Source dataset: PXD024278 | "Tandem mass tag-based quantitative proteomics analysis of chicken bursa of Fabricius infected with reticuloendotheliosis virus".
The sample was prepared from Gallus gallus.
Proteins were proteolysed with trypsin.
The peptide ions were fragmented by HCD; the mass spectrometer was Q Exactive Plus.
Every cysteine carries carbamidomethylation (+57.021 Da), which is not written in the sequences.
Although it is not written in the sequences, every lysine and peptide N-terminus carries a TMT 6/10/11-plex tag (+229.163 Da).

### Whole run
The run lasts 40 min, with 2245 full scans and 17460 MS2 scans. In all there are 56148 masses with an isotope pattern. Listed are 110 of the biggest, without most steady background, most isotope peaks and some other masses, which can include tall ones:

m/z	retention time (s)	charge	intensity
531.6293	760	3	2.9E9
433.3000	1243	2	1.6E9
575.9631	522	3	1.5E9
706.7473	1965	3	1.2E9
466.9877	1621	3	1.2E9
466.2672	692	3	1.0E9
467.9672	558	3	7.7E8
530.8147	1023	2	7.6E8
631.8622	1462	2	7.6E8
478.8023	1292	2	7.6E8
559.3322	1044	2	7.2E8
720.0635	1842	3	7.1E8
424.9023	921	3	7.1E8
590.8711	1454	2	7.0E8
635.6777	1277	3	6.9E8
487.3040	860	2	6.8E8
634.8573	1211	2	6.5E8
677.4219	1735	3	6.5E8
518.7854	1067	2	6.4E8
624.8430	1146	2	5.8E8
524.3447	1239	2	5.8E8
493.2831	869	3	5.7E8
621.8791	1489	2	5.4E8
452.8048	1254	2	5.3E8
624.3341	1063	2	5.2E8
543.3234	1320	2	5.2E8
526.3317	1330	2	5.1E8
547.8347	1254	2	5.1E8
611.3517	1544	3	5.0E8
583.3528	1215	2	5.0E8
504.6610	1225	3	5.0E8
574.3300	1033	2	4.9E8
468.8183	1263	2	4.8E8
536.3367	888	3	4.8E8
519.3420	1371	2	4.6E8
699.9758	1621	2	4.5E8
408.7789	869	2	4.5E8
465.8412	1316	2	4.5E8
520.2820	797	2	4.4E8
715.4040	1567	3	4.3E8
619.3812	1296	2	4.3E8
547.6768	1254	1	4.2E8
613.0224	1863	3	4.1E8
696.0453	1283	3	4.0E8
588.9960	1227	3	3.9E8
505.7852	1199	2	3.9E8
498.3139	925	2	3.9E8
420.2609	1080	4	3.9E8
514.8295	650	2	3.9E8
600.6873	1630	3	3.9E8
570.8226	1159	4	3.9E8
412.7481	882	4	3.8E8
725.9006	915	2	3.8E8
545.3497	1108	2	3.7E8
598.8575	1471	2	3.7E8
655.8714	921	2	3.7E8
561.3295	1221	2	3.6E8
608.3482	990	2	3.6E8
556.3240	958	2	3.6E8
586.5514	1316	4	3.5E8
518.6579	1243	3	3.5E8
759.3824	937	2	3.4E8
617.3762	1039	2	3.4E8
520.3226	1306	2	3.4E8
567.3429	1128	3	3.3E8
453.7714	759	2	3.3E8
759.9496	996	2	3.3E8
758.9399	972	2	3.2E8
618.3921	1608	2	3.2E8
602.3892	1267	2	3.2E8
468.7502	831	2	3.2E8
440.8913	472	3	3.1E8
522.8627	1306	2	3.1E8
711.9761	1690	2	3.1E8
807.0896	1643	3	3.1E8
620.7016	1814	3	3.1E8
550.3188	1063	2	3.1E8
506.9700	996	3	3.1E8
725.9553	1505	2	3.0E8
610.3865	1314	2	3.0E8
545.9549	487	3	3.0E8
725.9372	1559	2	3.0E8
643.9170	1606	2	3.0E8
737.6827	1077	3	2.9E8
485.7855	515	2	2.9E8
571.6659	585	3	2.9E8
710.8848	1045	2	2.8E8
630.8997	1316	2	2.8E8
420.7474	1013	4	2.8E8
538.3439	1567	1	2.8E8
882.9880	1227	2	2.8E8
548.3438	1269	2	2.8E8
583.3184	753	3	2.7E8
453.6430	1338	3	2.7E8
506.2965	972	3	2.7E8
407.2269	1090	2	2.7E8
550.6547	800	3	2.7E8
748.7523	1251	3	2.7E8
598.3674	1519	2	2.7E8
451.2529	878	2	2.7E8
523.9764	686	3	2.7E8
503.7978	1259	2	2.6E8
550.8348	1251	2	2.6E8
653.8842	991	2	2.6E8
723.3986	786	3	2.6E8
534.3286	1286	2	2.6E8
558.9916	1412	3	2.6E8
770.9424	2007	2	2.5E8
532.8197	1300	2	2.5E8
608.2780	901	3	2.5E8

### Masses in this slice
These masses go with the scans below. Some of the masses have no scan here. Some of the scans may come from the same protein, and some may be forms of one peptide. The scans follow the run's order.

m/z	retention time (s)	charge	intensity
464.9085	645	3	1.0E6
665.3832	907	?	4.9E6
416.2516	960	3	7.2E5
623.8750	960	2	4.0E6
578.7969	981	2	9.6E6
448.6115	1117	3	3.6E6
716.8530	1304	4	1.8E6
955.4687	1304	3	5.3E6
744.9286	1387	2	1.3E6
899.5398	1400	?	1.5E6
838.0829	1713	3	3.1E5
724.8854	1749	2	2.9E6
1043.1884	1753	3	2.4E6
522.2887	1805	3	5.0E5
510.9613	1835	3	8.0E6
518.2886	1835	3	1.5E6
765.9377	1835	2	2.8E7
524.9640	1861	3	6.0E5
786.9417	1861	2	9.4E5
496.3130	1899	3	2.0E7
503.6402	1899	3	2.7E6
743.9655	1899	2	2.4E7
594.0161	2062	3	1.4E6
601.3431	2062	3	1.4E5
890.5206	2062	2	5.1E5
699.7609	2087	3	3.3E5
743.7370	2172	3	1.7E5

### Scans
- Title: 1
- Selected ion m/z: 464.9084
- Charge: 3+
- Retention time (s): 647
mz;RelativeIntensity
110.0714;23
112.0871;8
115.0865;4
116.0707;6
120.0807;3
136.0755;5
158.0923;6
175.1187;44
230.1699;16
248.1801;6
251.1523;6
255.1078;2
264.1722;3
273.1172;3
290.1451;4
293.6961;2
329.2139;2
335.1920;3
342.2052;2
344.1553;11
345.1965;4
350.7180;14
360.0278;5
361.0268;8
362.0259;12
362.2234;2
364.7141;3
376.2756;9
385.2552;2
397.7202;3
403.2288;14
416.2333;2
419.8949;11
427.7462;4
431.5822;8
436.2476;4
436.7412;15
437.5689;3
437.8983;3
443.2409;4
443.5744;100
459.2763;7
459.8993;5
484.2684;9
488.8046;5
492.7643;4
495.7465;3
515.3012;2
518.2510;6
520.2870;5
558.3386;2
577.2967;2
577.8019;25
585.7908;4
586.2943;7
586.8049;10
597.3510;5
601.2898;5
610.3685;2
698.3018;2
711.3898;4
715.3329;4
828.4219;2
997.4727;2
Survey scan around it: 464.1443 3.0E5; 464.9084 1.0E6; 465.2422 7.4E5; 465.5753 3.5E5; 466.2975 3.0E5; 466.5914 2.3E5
Ion assignments: 443.57: prec-CH4SO+++ | 175.12: y1+ | 230.17: tag ion | 403.23: y3+ | 484.27: b2-NH3+ | 112.09: Imm-R-NH3 | 158.09: y1-NH3+ | 518.25: y4+ | 251.15: b2++ | 601.29: b8-NH3++ | 597.35: b3-NH3+ | 290.15: y2+ | 345.20: b1+ | 715.33: y6-CH4SO+ | 495.75: b6++ | 364.71: b4++ | 273.12: y2-NH3+ | 828.42: y7-CH4SO+
Ranking:
  DRLNM[Oxidation]DLDR (99%)
Source protein: Wings apart-like protein homolog (WAPL, A0A8V0Y6K3)

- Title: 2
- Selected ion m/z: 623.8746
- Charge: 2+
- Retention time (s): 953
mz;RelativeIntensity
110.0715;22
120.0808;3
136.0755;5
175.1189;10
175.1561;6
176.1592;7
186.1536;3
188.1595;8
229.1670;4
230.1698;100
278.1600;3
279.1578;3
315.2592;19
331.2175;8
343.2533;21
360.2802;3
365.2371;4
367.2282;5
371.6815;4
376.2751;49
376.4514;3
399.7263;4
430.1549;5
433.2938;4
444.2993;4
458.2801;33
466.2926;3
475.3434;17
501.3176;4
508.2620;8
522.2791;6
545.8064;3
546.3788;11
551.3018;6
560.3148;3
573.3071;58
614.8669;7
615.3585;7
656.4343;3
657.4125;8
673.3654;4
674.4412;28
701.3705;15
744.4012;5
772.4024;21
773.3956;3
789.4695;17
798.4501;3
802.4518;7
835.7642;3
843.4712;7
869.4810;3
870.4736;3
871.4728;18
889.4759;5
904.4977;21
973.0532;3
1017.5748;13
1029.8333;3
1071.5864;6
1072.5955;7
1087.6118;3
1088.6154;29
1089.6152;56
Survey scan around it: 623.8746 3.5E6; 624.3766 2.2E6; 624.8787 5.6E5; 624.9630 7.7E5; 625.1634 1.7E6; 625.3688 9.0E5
Ion assignments: 230.17: tag ion | 573.31: b3+ | 376.28: y1+ | 458.28: b2+ | 674.44: y4+ | 772.40: b5+ | 904.50: y6+ | 343.25: b1+ | 315.26: a1+ | 871.47: b6+ | 475.34: y2+ | 789.47: y5+ | 701.37: b4+ | 546.38: y3+ | 657.41: y4-NH3+ | 615.36: prec-NH3++ | 614.87: prec-H2O++ | 843.47: a6+ | 430.15: DDQA internal
Ranking:
  IDDQAVK (99%)
Source protein: Ubiquitin carboxyl-terminal hydrolase 10 (USP10, Q5ZJN4)

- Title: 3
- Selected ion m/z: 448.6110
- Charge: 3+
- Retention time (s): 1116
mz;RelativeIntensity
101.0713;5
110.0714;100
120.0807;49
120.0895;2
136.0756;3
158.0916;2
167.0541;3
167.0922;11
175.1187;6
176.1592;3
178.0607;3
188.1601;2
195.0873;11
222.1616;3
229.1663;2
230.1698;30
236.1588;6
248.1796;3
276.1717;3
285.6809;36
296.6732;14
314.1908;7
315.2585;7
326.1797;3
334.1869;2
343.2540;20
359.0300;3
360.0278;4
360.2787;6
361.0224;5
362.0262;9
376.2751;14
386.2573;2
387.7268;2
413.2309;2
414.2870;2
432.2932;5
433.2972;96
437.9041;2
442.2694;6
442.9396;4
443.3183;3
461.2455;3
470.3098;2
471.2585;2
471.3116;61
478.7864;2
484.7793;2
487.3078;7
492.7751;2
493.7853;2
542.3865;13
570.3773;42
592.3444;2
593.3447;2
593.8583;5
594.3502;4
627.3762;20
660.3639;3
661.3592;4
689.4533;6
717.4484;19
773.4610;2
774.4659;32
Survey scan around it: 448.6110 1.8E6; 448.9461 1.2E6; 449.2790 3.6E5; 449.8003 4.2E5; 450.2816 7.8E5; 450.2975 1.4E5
Ion assignments: 110.07: Imm-H | 433.30: y2+ | 471.31: b2+ | 120.08: Imm-F | 570.38: b3+ | 285.68: y3++ | 774.47: b5+ | 230.17: tag ion | 343.25: b1+ | 627.38: y4+ | 717.45: b4+ | 376.28: y1+ | 542.39: a3+ | 167.09: GH-CO internal | 195.09: GH internal | 315.26: a1+ | 314.19: y4++ | 689.45: a4+ | 101.07: Imm-Q | 442.94: prec-NH3+++ | 443.32: a2+ | 387.73: y5++ | 492.78: y7-NH3++ | 484.78: b7++
Ranking:
  IQVFGHGK (99%)
Source protein: Solute carrier family 12 member 7 (SLC12A7, A0A8V0XV38)

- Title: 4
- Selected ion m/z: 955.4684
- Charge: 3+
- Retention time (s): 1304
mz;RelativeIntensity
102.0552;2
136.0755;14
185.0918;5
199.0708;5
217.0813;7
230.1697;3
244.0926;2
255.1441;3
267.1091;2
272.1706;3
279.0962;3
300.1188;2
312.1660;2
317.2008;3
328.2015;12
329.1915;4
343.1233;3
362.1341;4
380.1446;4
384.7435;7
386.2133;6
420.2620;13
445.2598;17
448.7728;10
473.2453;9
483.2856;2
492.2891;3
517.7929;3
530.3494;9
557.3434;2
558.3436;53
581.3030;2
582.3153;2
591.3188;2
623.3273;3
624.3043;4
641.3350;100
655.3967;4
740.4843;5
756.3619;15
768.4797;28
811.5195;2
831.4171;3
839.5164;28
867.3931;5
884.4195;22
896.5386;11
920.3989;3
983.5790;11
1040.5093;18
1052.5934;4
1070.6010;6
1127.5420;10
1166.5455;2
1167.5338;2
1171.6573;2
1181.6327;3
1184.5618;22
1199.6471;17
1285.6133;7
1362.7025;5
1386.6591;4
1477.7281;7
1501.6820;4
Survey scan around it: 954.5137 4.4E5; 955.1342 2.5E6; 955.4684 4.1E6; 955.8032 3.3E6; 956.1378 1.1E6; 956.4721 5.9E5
Ion assignments: 641.34: y7+ | 558.34: b3+ | 768.48: b5+ | 839.52: b6+ | 1184.56: y13+ | 884.42: y9+ | 1040.51: y11+ | 445.26: b2+ | 1199.65: b10+ | 756.36: y8+ | 136.08: Imm-Y | 983.58: b8+ | 896.54: b7+ | 1127.54: y12+ | 473.25: y5+ | 530.35: a3+ | 1285.61: y14+ | 1477.73: b12+ | 217.08: SE internal | 1070.60: b9+ | 386.21: y4+ | 1362.70: b11+ | 740.48: a5+ | 867.39: y9-NH3+ | 199.07: SE-H2O internal | 624.30: y7-NH3+ | 329.19: y3+ | 362.13: SEY-H2O internal | 380.14: SEY internal | 1386.66: y15+ | 1052.59: b9-H2O+ | 655.40: b4+ | 1501.68: y16+ | 230.17: tag ion | 279.10: YD internal | 272.17: y2+ | 255.14: y2-NH3+ | 317.20: b1+ | 623.33: y7-H2O+ | 1181.63: b10-H2O+ | 244.09: QD internal | 811.52: a6+ | 102.06: Imm-E | 1167.53: y13-NH3+ | 312.17: y3-NH3+ | 1166.55: y13-H2O+
Ranking:
  SQLPLAGSSEYDTTGSGVQDPASGGPR via the M+1 peak (99%)
Source protein: Calcium homeostasis endoplasmic reticulum protein (CHERP, A0A8V1AEL1)

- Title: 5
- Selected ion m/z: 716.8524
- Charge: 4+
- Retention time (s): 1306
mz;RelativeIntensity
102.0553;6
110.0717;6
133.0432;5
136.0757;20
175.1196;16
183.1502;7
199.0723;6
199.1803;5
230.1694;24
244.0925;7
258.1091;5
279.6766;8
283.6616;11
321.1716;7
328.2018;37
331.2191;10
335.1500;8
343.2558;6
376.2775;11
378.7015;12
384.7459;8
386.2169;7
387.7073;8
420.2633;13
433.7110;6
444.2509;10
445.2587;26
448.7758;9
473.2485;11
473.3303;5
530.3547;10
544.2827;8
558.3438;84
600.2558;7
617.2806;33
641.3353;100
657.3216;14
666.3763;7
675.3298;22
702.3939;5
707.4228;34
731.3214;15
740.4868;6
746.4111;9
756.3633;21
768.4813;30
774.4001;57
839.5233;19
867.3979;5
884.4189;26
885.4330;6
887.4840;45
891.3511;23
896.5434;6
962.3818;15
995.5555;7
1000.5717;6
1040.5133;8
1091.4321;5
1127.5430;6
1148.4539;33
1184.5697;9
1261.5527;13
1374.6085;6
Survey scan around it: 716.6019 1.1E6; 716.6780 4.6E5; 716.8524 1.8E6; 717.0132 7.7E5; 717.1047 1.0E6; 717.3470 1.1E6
Ion assignments: 641.34: y7+ | 558.34: b3+ | 768.48: b5+ | 884.42: y9+ | 445.26: b2+ | 230.17: tag ion | 756.36: y8+ | 136.08: Imm-Y | 839.52: b6+ | 175.12: y1+ | 473.25: y5+ | 530.35: a3+ | 1184.57: y13+ | 544.28: y6+ | 1040.51: y11+ | 321.17: y7++ | 244.09: QD internal | 386.22: y4+ | 896.54: b7+ | 1127.54: y12+ | 102.06: Imm-E | 433.71: y9-H2O++ | 740.49: a5+ | 867.40: y9-NH3+
Ranking:
  SQLPLAGSSEYDTTGSGVQDPASGGPR via the M+1 peak (99%)
Source protein: Calcium homeostasis endoplasmic reticulum protein (CHERP, A0A8V1AEL1)

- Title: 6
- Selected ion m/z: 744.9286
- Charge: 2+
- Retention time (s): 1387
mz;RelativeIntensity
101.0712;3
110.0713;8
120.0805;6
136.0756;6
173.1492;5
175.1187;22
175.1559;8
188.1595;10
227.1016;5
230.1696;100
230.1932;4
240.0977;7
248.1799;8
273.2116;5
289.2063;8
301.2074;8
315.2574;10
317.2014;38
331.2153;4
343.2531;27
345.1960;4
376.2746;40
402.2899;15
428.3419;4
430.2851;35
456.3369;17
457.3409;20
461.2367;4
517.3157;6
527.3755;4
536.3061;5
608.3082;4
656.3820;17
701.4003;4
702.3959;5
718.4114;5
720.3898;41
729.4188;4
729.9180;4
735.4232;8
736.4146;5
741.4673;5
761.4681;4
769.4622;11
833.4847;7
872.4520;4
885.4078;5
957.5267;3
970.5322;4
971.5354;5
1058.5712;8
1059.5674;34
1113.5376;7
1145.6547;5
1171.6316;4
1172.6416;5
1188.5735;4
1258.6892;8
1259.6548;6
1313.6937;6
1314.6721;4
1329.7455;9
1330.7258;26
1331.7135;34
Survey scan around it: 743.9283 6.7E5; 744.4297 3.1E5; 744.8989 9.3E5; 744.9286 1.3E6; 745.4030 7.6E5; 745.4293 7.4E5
Ion assignments: 230.17: tag ion | 720.39: y4+ | 376.27: y1+ | 317.20: b1+ | 430.29: b2+ | 1059.57: y7+ | 656.38: b4+ | 402.29: a2+ | 769.46: b5+ | 289.21: a1+ | 536.31: y2+ | 1172.64: y8+ | 736.41: prec-NH3++ | 741.47: a5+
Ranking:
  SLPELPSCK (85%)
Source protein: Leucine-rich repeat-containing protein 40 (LRRC40, Q5ZLN0)

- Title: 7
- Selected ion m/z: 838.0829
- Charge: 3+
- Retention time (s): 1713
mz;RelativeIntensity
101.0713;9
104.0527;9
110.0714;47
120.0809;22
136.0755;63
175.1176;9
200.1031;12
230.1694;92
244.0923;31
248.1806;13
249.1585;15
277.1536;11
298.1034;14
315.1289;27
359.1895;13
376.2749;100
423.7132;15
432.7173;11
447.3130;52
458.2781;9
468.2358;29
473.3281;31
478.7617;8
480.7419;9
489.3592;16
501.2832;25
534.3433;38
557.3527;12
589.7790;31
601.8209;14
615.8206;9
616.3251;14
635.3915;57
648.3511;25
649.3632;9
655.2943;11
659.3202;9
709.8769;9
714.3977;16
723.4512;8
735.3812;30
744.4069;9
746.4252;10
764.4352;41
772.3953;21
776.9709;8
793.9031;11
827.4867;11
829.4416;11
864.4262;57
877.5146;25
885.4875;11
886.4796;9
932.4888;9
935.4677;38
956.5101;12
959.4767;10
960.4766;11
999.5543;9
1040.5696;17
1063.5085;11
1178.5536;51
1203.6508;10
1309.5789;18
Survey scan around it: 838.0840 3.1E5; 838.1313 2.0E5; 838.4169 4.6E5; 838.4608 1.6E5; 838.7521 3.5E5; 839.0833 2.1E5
Ion assignments: 376.27: y1+ | 230.17: tag ion | 136.08: Imm-Y | 635.39: y4+ | 864.43: b6+ | 447.31: y2+ | 1178.55: b9+ | 764.44: y5+ | 935.47: b7+ | 534.34: y3+ | 244.09: QD internal | 735.38: b5+ | 315.13: AQD internal | 501.28: b3+ | 877.51: y6+ | 648.35: b4+ | 120.08: Imm-F | 1309.58: b10+ | 1040.57: y7+ | 249.16: YL-CO internal | 200.10: AQ internal | 1063.51: b8+ | 277.15: YL internal | 1203.65: y8+ | 746.43: y5-H2O+ | 104.05: Imm-M | 101.07: Imm-Q
Ranking:
  AAEFSEAQDMYYLETSAK (99%)
Source protein: Ras-related protein Rab-30 (RAB30, F1NWF1)

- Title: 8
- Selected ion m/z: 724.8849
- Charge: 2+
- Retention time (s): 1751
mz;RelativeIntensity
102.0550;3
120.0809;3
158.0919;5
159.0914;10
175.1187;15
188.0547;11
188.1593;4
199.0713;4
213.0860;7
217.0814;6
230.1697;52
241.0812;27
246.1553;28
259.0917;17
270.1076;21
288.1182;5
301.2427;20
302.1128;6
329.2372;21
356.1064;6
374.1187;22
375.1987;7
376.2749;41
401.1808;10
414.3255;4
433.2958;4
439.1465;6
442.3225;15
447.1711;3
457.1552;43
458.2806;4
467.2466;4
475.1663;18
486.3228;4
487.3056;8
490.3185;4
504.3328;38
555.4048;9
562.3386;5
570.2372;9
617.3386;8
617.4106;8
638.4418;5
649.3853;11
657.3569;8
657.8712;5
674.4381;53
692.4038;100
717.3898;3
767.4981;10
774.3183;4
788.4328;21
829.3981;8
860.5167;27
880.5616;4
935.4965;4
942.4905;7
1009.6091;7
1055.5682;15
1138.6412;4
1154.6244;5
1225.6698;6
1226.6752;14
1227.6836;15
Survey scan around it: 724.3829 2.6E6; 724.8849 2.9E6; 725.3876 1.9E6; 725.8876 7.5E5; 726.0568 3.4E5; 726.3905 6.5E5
Ion assignments: none
Ranking: no peptide assigned

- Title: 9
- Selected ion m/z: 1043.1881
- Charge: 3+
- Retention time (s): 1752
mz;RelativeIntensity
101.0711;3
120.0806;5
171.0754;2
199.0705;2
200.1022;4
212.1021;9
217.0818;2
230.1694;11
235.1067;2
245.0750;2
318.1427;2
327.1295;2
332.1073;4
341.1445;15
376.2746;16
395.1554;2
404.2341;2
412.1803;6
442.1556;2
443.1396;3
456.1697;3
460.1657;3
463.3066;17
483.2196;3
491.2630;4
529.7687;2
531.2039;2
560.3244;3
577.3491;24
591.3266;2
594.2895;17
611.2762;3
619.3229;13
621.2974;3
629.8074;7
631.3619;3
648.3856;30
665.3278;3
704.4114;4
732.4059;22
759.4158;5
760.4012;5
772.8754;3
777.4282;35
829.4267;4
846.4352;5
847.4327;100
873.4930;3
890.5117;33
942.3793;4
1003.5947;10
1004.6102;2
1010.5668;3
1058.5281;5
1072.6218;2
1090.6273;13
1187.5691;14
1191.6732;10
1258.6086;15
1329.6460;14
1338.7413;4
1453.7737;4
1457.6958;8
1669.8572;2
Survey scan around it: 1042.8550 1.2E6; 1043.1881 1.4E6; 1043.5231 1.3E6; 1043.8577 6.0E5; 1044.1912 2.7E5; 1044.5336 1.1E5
Ion assignments: 847.43: b6+ | 777.43: y5+ | 890.51: y6+ | 648.39: y4+ | 577.35: y3+ | 732.41: b5+ | 463.31: y2+ | 376.27: y1+ | 1258.61: b10+ | 341.14: PNE internal | 1187.57: b9+ | 1329.65: b11+ | 619.32: b4+ | 1090.63: y8+ | 230.17: tag ion | 1191.67: y9+ | 1003.59: y7+ | 212.10: PN internal | 1457.70: b12+ | 412.18: PNEA internal | 760.40: y5-NH3+ | 1058.53: b8+ | 120.08: Imm-F | 759.42: y5-H2O+ | 332.11: SED internal | 491.26: b3+ | 1453.77: y11+ | 200.10: AQ internal | 704.41: a5+ | 829.43: b6-H2O+ | 1338.74: y10+ | 560.32: y3-NH3+ | 483.22: PNEAA internal | 631.36: y4-NH3+ | 460.17: QSED internal | 873.49: y6-NH3+ | 456.17: DPNE internal | 611.28: PNEAAQ internal | 101.07: Imm-Q | 591.33: a4+ | 404.23: b2+ | 245.08: ED internal | 327.13: DPN internal | 217.08: SE internal | 1669.86: y13+ | 199.07: SE-H2O internal | 1072.62: y8-H2O+
Ranking:
  SSSQLDPNEAAQSEDFTSLLEANSK via the M+1 peak (99%)
Source protein: Wings apart-like protein homolog (WAPL, A0A8V0Y6K3)

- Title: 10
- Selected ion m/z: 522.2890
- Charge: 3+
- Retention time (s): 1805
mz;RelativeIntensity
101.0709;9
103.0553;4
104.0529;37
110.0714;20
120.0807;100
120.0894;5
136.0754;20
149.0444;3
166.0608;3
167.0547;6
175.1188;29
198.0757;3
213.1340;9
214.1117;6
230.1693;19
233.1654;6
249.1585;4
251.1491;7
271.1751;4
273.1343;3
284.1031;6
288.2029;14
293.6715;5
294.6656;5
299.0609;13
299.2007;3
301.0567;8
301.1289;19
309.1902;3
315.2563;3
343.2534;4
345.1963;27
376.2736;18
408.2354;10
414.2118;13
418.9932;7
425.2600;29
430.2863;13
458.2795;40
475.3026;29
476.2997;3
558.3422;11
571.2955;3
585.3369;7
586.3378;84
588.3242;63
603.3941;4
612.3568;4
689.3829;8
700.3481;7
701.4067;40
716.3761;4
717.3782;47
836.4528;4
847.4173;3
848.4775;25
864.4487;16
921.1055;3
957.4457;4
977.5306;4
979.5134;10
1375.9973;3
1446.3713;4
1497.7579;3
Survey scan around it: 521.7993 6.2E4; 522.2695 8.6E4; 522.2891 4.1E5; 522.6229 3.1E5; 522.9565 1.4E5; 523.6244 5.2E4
Ion assignments: 120.08: Imm-F | 586.34: b3+ | 588.32: y4+ | 717.38: b4+ | 701.41: y5+ | 458.28: b2+ | 104.05: Imm-M | 425.26: y3+ | 175.12: y1+ | 345.20: b1+ | 848.48: y6+ | 136.08: Imm-Y | 110.07: Imm-H | 301.13: YH internal | 230.17: tag ion | 864.45: b5+ | 288.20: y2+ | 414.21: LYH internal | 430.29: a2+ | 558.34: a3+ | 408.24: y3-NH3+ | 979.51: y7+ | 213.13: y3++ | 101.07: Imm-Q | 689.38: a4+ | 700.35: b4-NH3+ | 251.15: HL internal | 294.67: y4++ | 977.53: b6+ | 836.45: a5+ | 271.18: y2-NH3+ | 273.13: YH-CO internal | 847.42: b5-NH3+ | 571.30: y4-NH3+
Ranking:
  DLQMFLYHLR (99%)
Source protein: Solute carrier family 12 member 7 (SLC12A7, A0A8V0XV38)

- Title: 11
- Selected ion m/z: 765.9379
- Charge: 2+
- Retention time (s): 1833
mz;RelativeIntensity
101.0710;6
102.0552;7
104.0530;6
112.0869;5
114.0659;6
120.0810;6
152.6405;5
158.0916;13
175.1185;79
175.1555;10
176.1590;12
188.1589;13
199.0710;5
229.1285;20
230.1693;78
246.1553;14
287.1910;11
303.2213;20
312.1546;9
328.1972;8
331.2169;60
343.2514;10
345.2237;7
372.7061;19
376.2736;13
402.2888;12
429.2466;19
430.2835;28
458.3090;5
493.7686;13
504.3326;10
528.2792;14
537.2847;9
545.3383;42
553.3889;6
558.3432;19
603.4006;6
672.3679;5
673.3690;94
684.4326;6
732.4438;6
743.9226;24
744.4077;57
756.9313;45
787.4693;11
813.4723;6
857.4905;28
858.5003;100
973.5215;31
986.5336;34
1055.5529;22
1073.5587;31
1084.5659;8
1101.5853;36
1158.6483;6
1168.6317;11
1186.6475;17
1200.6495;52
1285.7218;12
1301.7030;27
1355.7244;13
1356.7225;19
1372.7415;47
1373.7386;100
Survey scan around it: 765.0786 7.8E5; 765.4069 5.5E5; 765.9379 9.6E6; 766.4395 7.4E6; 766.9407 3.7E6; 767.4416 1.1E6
Ion assignments: 858.50: y8+ | 673.37: b4+ | 175.12: y1+ | 230.17: tag ion | 331.22: b1+ | 744.41: b5+ | 1200.65: y11+ | 756.93: prec-H2O++ | 545.34: y5+ | 1101.59: y10+ | 986.53: b7+ | 973.52: y9+ | 1073.56: b8+ | 430.28: b2+ | 857.49: b6+ | 1055.55: b8-H2O+ | 303.22: a1+ | 229.13: y2-NH3+ | 558.34: b3+ | 1186.65: b9+ | 246.16: y2+ | 158.09: y1-NH3+ | 1285.72: b10+ | 402.29: a2+ | 787.47: y7+ | 1168.63: b9-H2O+ | 1084.57: y10-NH3+ | 328.20: y3-NH3+ | 345.22: y3+ | 102.06: Imm-E | 1158.65: a9+ | 101.07: Imm-Q | 458.31: y4+ | 112.09: Imm-R-NH3
Ranking:
  TVQDALESLVAR (99%)
Source protein: Ubiquitin carboxyl-terminal hydrolase 10 (USP10, Q5ZJN4)

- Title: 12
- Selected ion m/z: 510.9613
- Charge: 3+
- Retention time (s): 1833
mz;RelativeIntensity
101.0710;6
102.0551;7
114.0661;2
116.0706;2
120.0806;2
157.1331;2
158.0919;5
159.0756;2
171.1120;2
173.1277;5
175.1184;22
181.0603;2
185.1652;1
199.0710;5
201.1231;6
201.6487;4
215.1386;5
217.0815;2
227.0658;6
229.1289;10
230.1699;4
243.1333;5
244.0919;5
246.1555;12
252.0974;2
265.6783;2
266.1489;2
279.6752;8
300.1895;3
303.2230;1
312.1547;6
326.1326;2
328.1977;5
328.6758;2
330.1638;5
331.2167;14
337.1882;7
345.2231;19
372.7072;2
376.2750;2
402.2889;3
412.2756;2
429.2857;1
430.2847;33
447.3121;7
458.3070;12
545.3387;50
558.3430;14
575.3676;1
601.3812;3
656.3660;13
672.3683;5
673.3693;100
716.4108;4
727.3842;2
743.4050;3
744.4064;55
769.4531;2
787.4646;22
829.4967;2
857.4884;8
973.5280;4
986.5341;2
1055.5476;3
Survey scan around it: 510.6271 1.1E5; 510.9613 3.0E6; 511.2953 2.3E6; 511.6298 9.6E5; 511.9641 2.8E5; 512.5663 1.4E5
Same neutral mass as scan 11, in a different charge state and at about the same time. Recurring here: scan 11's b7+, y1+, y2+, y3+, y4+, y5+, y7+ and y9+.
Ion assignments: 673.37: b4+ | 744.41: b5+ | 545.34: y5+ | 430.28: b2+ | 787.46: y7+ | 175.12: y1+ | 345.22: y3+ | 331.22: b1+ | 558.34: b3+ | 656.37: y6-H2O+ | 246.16: y2+ | 458.31: y4+ | 229.13: y2-NH3+ | 857.49: b6+ | 102.06: Imm-E | 201.12: SL internal | 101.07: Imm-Q | 312.15: LES-H2O internal | 173.13: SL-CO internal | 243.13: LE internal | 199.07: ES-H2O internal | 158.09: y1-NH3+ | 330.16: LES internal | 215.14: LE-CO internal | 244.09: QD internal | 328.20: y3-NH3+ | 230.17: tag ion | 716.41: a5+ | 973.53: y9+ | 402.29: a2+ | 300.19: SLV internal | 1055.55: b8-H2O+ | 727.38: b5-NH3+ | 171.11: VA internal | 217.08: ES internal | 829.50: a6+ | 412.28: b2-H2O+ | 986.53: b7+ | 769.45: y7-H2O+ | 303.22: a1+
Ranking:
  TVQDALESLVAR (99%)
Source protein: Ubiquitin carboxyl-terminal hydrolase 10 (USP10, Q5ZJN4)

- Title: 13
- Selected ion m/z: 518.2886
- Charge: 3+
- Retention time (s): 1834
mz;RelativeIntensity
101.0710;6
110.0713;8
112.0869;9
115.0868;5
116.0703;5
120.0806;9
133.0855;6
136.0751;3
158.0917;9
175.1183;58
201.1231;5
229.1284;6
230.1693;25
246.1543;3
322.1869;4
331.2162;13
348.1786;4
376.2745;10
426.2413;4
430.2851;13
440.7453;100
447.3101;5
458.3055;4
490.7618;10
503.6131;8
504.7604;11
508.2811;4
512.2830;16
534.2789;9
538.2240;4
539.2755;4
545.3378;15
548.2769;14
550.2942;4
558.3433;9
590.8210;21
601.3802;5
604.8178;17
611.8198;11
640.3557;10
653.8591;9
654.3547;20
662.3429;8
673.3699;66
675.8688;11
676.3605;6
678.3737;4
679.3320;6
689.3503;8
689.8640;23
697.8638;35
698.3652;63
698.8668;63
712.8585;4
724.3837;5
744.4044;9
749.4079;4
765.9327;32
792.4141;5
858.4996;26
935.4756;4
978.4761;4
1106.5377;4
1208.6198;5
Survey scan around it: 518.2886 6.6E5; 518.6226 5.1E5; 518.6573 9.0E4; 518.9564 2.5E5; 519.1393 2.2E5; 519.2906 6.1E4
Compared with scan 12, this peptide measures about 21.98 Da heavier. The peaks in common include scan 12's b2+, b3+, b4+, b5+, y1+, y2+, y4+ and y5+.
Ion assignments: 440.75: y8++ | 673.37: b4+ | 175.12: y1+ | 230.17: tag ion | 512.28: prec-H2O+++ | 545.34: y5+ | 331.22: b1+ | 430.29: b2+ | 611.82: y11++ | 744.40: b5+ | 558.34: b3+ | 158.09: y1-NH3+ | 112.09: Imm-R-NH3 | 101.07: Imm-Q | 679.33: y6-NH3+ | 229.13: y2-NH3+ | 792.41: y7-NH3+ | 1208.62: b9+ | 978.48: y9-NH3+ | 1106.54: y10-NH3+ | 458.31: y4+ | 246.15: y2+
Ranking:
  TVQDALESLVAR, carrying a sodium ion in place of a proton (+21.982 Da) at an undetermined site (90%)
Source protein: Ubiquitin carboxyl-terminal hydrolase 10 (USP10, Q5ZJN4)

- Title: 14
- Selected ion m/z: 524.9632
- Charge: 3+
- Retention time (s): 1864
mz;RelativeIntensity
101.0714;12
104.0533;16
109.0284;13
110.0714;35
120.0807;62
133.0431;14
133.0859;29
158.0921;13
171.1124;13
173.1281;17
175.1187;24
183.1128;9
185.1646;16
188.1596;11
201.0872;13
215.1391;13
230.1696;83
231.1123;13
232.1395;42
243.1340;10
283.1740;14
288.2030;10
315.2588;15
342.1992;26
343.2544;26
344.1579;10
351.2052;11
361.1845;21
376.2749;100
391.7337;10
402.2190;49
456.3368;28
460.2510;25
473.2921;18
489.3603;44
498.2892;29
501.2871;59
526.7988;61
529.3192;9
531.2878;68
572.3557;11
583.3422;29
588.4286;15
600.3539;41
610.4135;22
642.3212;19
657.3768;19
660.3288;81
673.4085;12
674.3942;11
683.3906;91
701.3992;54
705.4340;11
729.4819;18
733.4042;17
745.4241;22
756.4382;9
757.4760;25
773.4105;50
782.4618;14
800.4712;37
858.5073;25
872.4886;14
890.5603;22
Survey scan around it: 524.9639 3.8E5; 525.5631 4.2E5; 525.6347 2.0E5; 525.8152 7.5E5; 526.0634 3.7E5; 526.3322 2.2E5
Ion assignments: 683.39: b5-H2O+ | 230.17: tag ion | 660.33: y6+ | 531.29: y5+ | 501.29: b3+ | 701.40: b5+ | 773.41: y7+ | 402.22: b2+ | 232.14: y2+ | 600.35: b4+ | 800.47: b6+ | 342.20: VIE internal | 460.25: y4+ | 175.12: y1+ | 361.18: y3+ | 642.32: y6-H2O+ | 473.29: a3+ | 872.49: y8+ | 782.46: b6-H2O+ | 201.09: EA internal | 171.11: AV internal | 215.14: IE-CO internal | 158.09: y1-NH3+ | 673.41: a5+ | 572.36: a4+ | 344.16: y3-NH3+ | 243.13: IE internal
Ranking:
  GDVVTVIEAVEGR (99%)
Source protein: Tyrosine-protein kinase (MATK, E1C2C8)

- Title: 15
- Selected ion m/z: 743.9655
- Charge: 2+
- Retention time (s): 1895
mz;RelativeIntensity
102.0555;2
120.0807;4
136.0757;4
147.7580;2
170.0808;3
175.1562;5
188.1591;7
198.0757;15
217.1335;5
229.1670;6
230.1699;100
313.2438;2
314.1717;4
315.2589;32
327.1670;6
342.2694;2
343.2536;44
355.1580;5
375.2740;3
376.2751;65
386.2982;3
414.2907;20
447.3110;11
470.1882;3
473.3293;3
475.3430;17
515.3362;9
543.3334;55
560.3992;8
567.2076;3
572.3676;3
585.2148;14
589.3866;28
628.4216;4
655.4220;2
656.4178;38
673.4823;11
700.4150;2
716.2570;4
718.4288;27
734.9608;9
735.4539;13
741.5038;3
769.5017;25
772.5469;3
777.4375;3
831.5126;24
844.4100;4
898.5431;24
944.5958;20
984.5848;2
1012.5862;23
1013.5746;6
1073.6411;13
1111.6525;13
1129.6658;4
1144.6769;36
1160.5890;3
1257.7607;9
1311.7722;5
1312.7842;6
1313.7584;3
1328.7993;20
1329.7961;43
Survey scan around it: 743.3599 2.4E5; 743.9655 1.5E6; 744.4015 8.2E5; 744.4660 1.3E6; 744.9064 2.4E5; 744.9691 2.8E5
Ion assignments: 230.17: tag ion | 376.28: y1+ | 543.33: b3+ | 343.25: b1+ | 656.42: b4+ | 1144.68: y8+ | 315.26: a1+ | 589.39: y3+ | 718.43: y4+ | 769.50: b5+ | 831.51: y5+ | 898.54: b6+ | 1012.59: b7+ | 944.60: y6+ | 414.29: b2+ | 475.34: y2+ | 1111.65: b8+ | 735.45: prec-NH3++ | 1073.64: y7+ | 734.96: prec-H2O++ | 515.34: a3+ | 314.17: AEL internal | 628.42: a4+ | 386.30: a2+ | 741.50: a5+ | 700.42: y4-H2O+ | 102.06: Imm-E | 984.58: a7+
Ranking:
  IAELLENVK (99%)
Source protein: Ubiquitin carboxyl-terminal hydrolase 10 (USP10, Q5ZJN4)

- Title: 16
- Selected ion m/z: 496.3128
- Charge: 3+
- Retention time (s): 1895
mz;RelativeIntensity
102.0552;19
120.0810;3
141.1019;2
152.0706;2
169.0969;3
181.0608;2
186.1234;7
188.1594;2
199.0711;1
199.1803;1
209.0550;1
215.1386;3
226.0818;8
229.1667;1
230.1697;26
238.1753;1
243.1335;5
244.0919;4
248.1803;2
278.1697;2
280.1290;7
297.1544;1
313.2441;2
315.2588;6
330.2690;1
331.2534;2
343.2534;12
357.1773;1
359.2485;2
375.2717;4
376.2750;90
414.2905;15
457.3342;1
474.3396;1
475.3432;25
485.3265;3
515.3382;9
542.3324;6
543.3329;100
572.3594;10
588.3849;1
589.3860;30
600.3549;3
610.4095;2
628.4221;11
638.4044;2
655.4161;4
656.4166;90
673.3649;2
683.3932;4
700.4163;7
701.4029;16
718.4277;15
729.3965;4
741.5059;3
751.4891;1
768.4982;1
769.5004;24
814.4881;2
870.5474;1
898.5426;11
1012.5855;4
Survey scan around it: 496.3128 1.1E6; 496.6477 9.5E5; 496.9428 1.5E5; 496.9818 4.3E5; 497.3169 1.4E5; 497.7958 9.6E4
The same neutral mass as scan 15, at another charge and at about the same time. The peaks in common include scan 15's b4+, b5+, b6+, b7+, y1+, y2+, y3+ and y4+.
Ion assignments: 543.33: b3+ | 656.42: b4+ | 376.28: y1+ | 589.39: y3+ | 230.17: tag ion | 475.34: y2+ | 769.50: b5+ | 102.06: Imm-E | 701.40: y4-NH3+ | 414.29: b2+ | 718.43: y4+ | 343.25: b1+ | 898.54: b6+ | 628.42: a4+ | 572.36: y3-NH3+ | 515.34: a3+ | 226.08: EN-H2O internal | 700.42: y4-H2O+ | 315.26: a1+ | 243.13: EL internal | 1012.59: b7+ | 244.09: EN internal | 215.14: EL-CO internal | 741.51: a5+ | 638.40: b4-H2O+ | 359.25: y1-NH3+ | 814.49: y5-NH3+ | 870.55: a6+ | 238.18: y2++ | 751.49: b5-H2O+ | 357.18: LEN internal | 457.33: y2-H2O+
Ranking:
  IAELLENVK (99%)
Source protein: Ubiquitin carboxyl-terminal hydrolase 10 (USP10, Q5ZJN4)

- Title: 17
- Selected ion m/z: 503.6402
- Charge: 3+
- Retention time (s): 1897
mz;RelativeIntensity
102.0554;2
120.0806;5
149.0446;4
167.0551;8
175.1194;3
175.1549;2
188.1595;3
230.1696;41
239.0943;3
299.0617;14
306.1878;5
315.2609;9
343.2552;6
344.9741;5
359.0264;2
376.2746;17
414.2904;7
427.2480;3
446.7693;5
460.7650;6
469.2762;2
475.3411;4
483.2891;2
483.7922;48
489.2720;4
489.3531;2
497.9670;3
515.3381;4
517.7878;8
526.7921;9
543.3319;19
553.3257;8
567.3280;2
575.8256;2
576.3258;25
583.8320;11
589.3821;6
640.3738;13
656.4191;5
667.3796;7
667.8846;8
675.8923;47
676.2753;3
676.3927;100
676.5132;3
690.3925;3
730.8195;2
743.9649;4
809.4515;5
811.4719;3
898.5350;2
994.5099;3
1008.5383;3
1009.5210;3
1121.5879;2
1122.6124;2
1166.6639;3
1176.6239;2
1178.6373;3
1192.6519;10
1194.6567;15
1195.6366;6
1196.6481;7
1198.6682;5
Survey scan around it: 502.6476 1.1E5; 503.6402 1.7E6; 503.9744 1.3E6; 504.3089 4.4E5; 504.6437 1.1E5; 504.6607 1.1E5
Relative to scan 16, this peptide measures about 21.98 Da heavier. Shared peaks include that scan's b1+, b2+, b3+, b4+, y1+, y2+ and y3+.
Ion assignments: 483.79: y6++ | 230.17: tag ion | 543.33: b3+ | 376.27: y1+ | 583.83: y8++ | 315.26: a1+ | 414.29: b2+ | 343.26: b1+ | 589.38: y3+ | 656.42: b4+ | 515.34: a3+ | 475.34: y2+ | 497.97: prec-NH3+++ | 1166.66: y8+ | 427.25: y5++ | 102.06: Imm-E
Ranking:
  IAELLENVK + a sodium ion in place of a proton (+21.982 Da) (site open) (90%)
Source protein: Ubiquitin carboxyl-terminal hydrolase 10 (USP10, Q5ZJN4)

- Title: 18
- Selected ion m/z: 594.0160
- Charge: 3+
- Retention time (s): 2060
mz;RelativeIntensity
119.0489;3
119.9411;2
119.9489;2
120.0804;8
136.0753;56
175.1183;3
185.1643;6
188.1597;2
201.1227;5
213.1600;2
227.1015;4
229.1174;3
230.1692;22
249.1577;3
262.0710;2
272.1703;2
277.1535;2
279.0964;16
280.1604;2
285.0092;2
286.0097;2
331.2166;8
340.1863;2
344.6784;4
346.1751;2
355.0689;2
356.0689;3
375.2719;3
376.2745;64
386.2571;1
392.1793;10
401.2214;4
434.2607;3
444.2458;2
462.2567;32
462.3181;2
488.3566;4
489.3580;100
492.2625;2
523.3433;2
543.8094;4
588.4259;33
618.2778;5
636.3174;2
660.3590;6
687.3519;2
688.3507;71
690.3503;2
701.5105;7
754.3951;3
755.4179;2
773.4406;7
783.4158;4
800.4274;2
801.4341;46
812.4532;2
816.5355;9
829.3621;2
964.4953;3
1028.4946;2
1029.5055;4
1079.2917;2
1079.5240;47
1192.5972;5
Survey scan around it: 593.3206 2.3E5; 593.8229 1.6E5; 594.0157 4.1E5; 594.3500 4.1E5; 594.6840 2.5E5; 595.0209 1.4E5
Ion assignments: 489.36: y2+ | 688.35: b4+ | 376.27: y1+ | 136.08: Imm-Y | 1079.52: b7+ | 801.43: b5+ | 588.43: y3+ | 462.26: b2+ | 230.17: tag ion | 279.10: YD internal | 392.18: LYD internal | 816.54: y5+ | 331.22: b1+ | 773.44: a5+ | 701.51: y4+ | 185.16: LV-CO internal | 660.36: a4+ | 618.28: PELYD internal | 1192.60: b8+ | 201.12: DL-CO internal | 227.10: PE internal | 434.26: a2+ | 964.50: b6+ | 249.16: LY-CO internal | 229.12: DL internal | 213.16: LV internal | 444.25: b2-H2O+ | 277.15: LY internal | 340.19: PEL internal
Ranking:
  TMPELYDLVLK (99%)
Source protein: Alpha-L-fucosidase (FUCA1, A0A1L1RT92)

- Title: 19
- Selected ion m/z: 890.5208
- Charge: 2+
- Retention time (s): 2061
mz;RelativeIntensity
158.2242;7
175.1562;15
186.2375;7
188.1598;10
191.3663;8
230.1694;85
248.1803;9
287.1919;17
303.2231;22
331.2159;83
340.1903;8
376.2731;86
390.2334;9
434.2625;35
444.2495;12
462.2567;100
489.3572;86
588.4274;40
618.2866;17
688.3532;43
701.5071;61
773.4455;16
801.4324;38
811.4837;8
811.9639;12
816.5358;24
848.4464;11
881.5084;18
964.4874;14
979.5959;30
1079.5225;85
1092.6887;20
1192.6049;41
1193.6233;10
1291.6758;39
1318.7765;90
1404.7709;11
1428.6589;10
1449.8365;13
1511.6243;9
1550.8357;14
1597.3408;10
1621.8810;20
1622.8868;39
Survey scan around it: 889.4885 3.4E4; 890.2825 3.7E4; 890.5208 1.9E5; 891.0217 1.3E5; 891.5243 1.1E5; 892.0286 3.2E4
Same neutral mass as scan 18, in a different charge state and at about the same time. Recurring here: that scan's b6+, b7+, b8+, y1+, y2+, y3+, y4+ and y5+.
Ion assignments: 462.26: b2+ | 1318.78: y9+ | 376.27: y1+ | 489.36: y2+ | 230.17: tag ion | 1079.52: b7+ | 331.22: b1+ | 701.51: y4+ | 688.35: b4+ | 1192.60: b8+ | 588.43: y3+ | 1291.68: b9+ | 801.43: b5+ | 434.26: a2+ | 979.60: y6+ | 816.54: y5+ | 303.22: a1+ | 1092.69: y7+ | 881.51: prec-H2O++ | 964.49: b6+ | 444.25: b2-H2O+ | 1404.77: b10+
Ranking:
  TMPELYDLVLK (99%)
Source protein: Alpha-L-fucosidase (FUCA1, A0A1L1RT92)

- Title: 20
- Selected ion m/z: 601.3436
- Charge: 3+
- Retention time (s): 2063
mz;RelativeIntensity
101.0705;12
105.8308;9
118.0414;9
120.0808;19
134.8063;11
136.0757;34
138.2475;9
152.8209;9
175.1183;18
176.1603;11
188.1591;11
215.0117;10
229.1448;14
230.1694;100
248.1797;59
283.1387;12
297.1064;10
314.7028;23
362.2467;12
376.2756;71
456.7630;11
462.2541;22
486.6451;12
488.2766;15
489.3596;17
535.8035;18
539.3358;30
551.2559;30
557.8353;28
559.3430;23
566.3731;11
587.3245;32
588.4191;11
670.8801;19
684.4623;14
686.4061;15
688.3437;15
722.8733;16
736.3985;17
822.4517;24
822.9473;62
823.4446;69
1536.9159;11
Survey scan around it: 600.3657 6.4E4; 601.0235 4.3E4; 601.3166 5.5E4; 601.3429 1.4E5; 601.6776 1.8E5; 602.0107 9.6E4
Compared with scan 19, this peptide measures about 21.98 Da heavier. Shared peaks include that scan's b2+, b4+, y1+, y2+ and y3+.
Ion assignments: 230.17: tag ion | 376.28: y1+ | 136.08: Imm-Y | 557.84: y7++ | 462.25: b2+ | 670.88: y9++ | 736.40: y10++ | 489.36: y2+ | 688.34: b4+ | 588.42: y3+
Ranking:
  TMPELYDLVLK + a sodium ion in place of a proton (+21.982 Da) (site open) (90%)
Source protein: Alpha-L-fucosidase (FUCA1, A0A1L1RT92)

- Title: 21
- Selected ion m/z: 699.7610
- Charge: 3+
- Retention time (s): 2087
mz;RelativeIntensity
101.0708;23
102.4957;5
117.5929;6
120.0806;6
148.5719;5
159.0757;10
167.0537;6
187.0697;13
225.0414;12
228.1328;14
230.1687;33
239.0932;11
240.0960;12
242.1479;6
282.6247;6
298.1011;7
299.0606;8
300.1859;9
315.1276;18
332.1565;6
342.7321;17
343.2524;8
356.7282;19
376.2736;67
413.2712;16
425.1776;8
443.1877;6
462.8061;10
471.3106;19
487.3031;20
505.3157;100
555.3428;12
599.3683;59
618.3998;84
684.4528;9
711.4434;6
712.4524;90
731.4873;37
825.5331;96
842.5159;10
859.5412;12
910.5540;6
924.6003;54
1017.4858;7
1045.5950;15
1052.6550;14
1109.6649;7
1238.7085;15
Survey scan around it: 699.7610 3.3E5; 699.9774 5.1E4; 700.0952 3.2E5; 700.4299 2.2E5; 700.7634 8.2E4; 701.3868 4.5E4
Ion assignments: 505.32: y2+ | 825.53: b5+ | 712.45: b4+ | 618.40: y3+ | 376.27: y1+ | 599.37: b3+ | 924.60: b6+ | 731.49: y4+ | 230.17: tag ion | 101.07: Imm-Q | 487.30: y2-H2O+ | 471.31: b2+ | 315.13: QGE internal | 1045.60: y7+ | 228.13: VQ internal | 1052.66: b7+ | 187.07: GE internal | 859.54: y5+ | 842.52: y5-NH3+ | 159.08: GE-CO internal | 684.45: a4+ | 343.25: b1+ | 443.19: QGEQ internal | 242.15: QI internal
Ranking:
  IQQIIVQGEQLIEK (99%)
Source protein: KASH domain-containing protein (A0A8V0XFG4)

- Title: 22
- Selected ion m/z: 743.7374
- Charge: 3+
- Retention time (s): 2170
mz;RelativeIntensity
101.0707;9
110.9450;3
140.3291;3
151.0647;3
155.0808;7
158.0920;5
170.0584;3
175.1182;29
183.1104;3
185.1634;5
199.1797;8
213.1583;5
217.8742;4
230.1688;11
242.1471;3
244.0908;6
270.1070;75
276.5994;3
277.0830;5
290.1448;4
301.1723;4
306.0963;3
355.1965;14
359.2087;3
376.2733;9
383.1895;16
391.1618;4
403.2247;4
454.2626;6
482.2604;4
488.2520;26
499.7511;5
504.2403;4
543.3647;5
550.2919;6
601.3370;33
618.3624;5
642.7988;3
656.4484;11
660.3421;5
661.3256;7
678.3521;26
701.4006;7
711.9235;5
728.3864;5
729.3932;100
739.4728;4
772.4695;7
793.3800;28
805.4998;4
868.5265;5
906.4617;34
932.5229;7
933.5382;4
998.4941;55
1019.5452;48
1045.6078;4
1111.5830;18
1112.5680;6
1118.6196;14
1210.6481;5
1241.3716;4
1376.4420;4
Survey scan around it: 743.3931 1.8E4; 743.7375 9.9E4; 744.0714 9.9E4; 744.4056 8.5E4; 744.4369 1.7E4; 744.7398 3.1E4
Ion assignments: 729.39: b4+ | 270.11: PGD internal | 998.49: b7+ | 1019.55: y8+ | 906.46: y7+ | 601.34: b3+ | 175.12: y1+ | 793.38: y6+ | 678.35: y5+ | 488.25: b2+ | 1111.58: b8+ | 383.19: PGDL internal | 1118.62: y9+ | 230.17: tag ion | 101.07: Imm-Q | 155.08: PG internal | 701.40: a4+ | 661.33: y5-NH3+ | 244.09: DQ internal | 550.29: y4+ | 1210.65: b9+ | 158.09: y1-NH3+ | 185.16: LV-CO internal | 660.34: y5-H2O+ | 213.16: LV internal | 391.16: DQF internal | 504.24: IDQF internal | 403.22: y3+ | 482.26: PGDLV internal | 290.14: y2+ | 242.15: IQ internal | 359.21: b1+
Ranking:
  EEIQPGDLVIIDQFIDR (99%)
Source protein: S-methyl-5'-thioadenosine phosphorylase (MTAP, A0A8V0X6U4)

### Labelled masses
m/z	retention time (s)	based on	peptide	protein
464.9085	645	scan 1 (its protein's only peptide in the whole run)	DRLNM[Oxidation]DLDR	WAPL (rests on one peptide)
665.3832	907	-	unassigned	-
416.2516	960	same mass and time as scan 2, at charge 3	IDDQAVK	USP10
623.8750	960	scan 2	IDDQAVK	USP10
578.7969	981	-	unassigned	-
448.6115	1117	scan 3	IQVFGHGK	SLC12A7
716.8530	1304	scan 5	SQLPLAGSSEYDTTGSGVQDPASGGPR via the M+1 peak	CHERP
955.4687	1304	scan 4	SQLPLAGSSEYDTTGSGVQDPASGGPR via the M+1 peak	CHERP
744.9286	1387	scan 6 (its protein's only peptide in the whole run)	SLPELPSCK	LRRC40 (rests on one peptide)
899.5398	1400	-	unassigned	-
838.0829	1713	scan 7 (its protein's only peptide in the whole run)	AAEFSEAQDMYYLETSAK	RAB30 (rests on one peptide)
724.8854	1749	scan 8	unassigned	-
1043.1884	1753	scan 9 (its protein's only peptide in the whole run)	SSSQLDPNEAAQSEDFTSLLEANSK via the M+1 peak	WAPL (rests on one peptide)
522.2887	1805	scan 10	DLQMFLYHLR	SLC12A7
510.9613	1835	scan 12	TVQDALESLVAR	USP10
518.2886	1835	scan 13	TVQDALESLVAR plus a sodium ion in place of a proton (+21.982 Da), site not determined	USP10
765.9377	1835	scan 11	TVQDALESLVAR	USP10
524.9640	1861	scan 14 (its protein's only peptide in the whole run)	GDVVTVIEAVEGR	MATK (rests on one peptide)
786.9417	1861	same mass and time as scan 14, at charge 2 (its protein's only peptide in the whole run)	GDVVTVIEAVEGR	MATK (rests on one peptide)
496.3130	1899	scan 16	IAELLENVK	USP10
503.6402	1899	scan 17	IAELLENVK + a sodium ion in place of a proton (+21.982 Da) (site open)	USP10
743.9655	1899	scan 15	IAELLENVK	USP10
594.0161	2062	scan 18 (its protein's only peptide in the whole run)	TMPELYDLVLK	FUCA1 (rests on one peptide)
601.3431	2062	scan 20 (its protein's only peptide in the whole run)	TMPELYDLVLK, carrying a sodium ion in place of a proton (+21.982 Da) at an undetermined site	FUCA1 (rests on one peptide)
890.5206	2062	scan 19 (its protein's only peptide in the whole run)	TMPELYDLVLK	FUCA1 (rests on one peptide)
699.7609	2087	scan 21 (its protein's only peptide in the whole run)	IQQIIVQGEQLIEK	KASH domain-containing protein (A0A8V0XFG4) (rests on one peptide)
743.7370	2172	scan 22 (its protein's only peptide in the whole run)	EEIQPGDLVIIDQFIDR	MTAP (rests on one peptide)

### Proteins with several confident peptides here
- Scans 1 and 9: 2 peptides of Wings apart-like protein homolog (WAPL, A0A8V0Y6K3). These scans cover residues 145-169 and 790-798 of its 1249 residues.
- Scans 2, 11, 12, 13, 15, 16 and 17: 3 peptides of Ubiquitin carboxyl-terminal hydrolase 10 (USP10, Q5ZJN4). These scans cover residues 382-390, 629-640 and 752-758 of its 785 residues.
- Scans 3 and 10: 2 peptides of Solute carrier family 12 member 7 (SLC12A7, A0A8V0XV38). These scans cover residues 583-590 and 935-944 of its 1125 residues.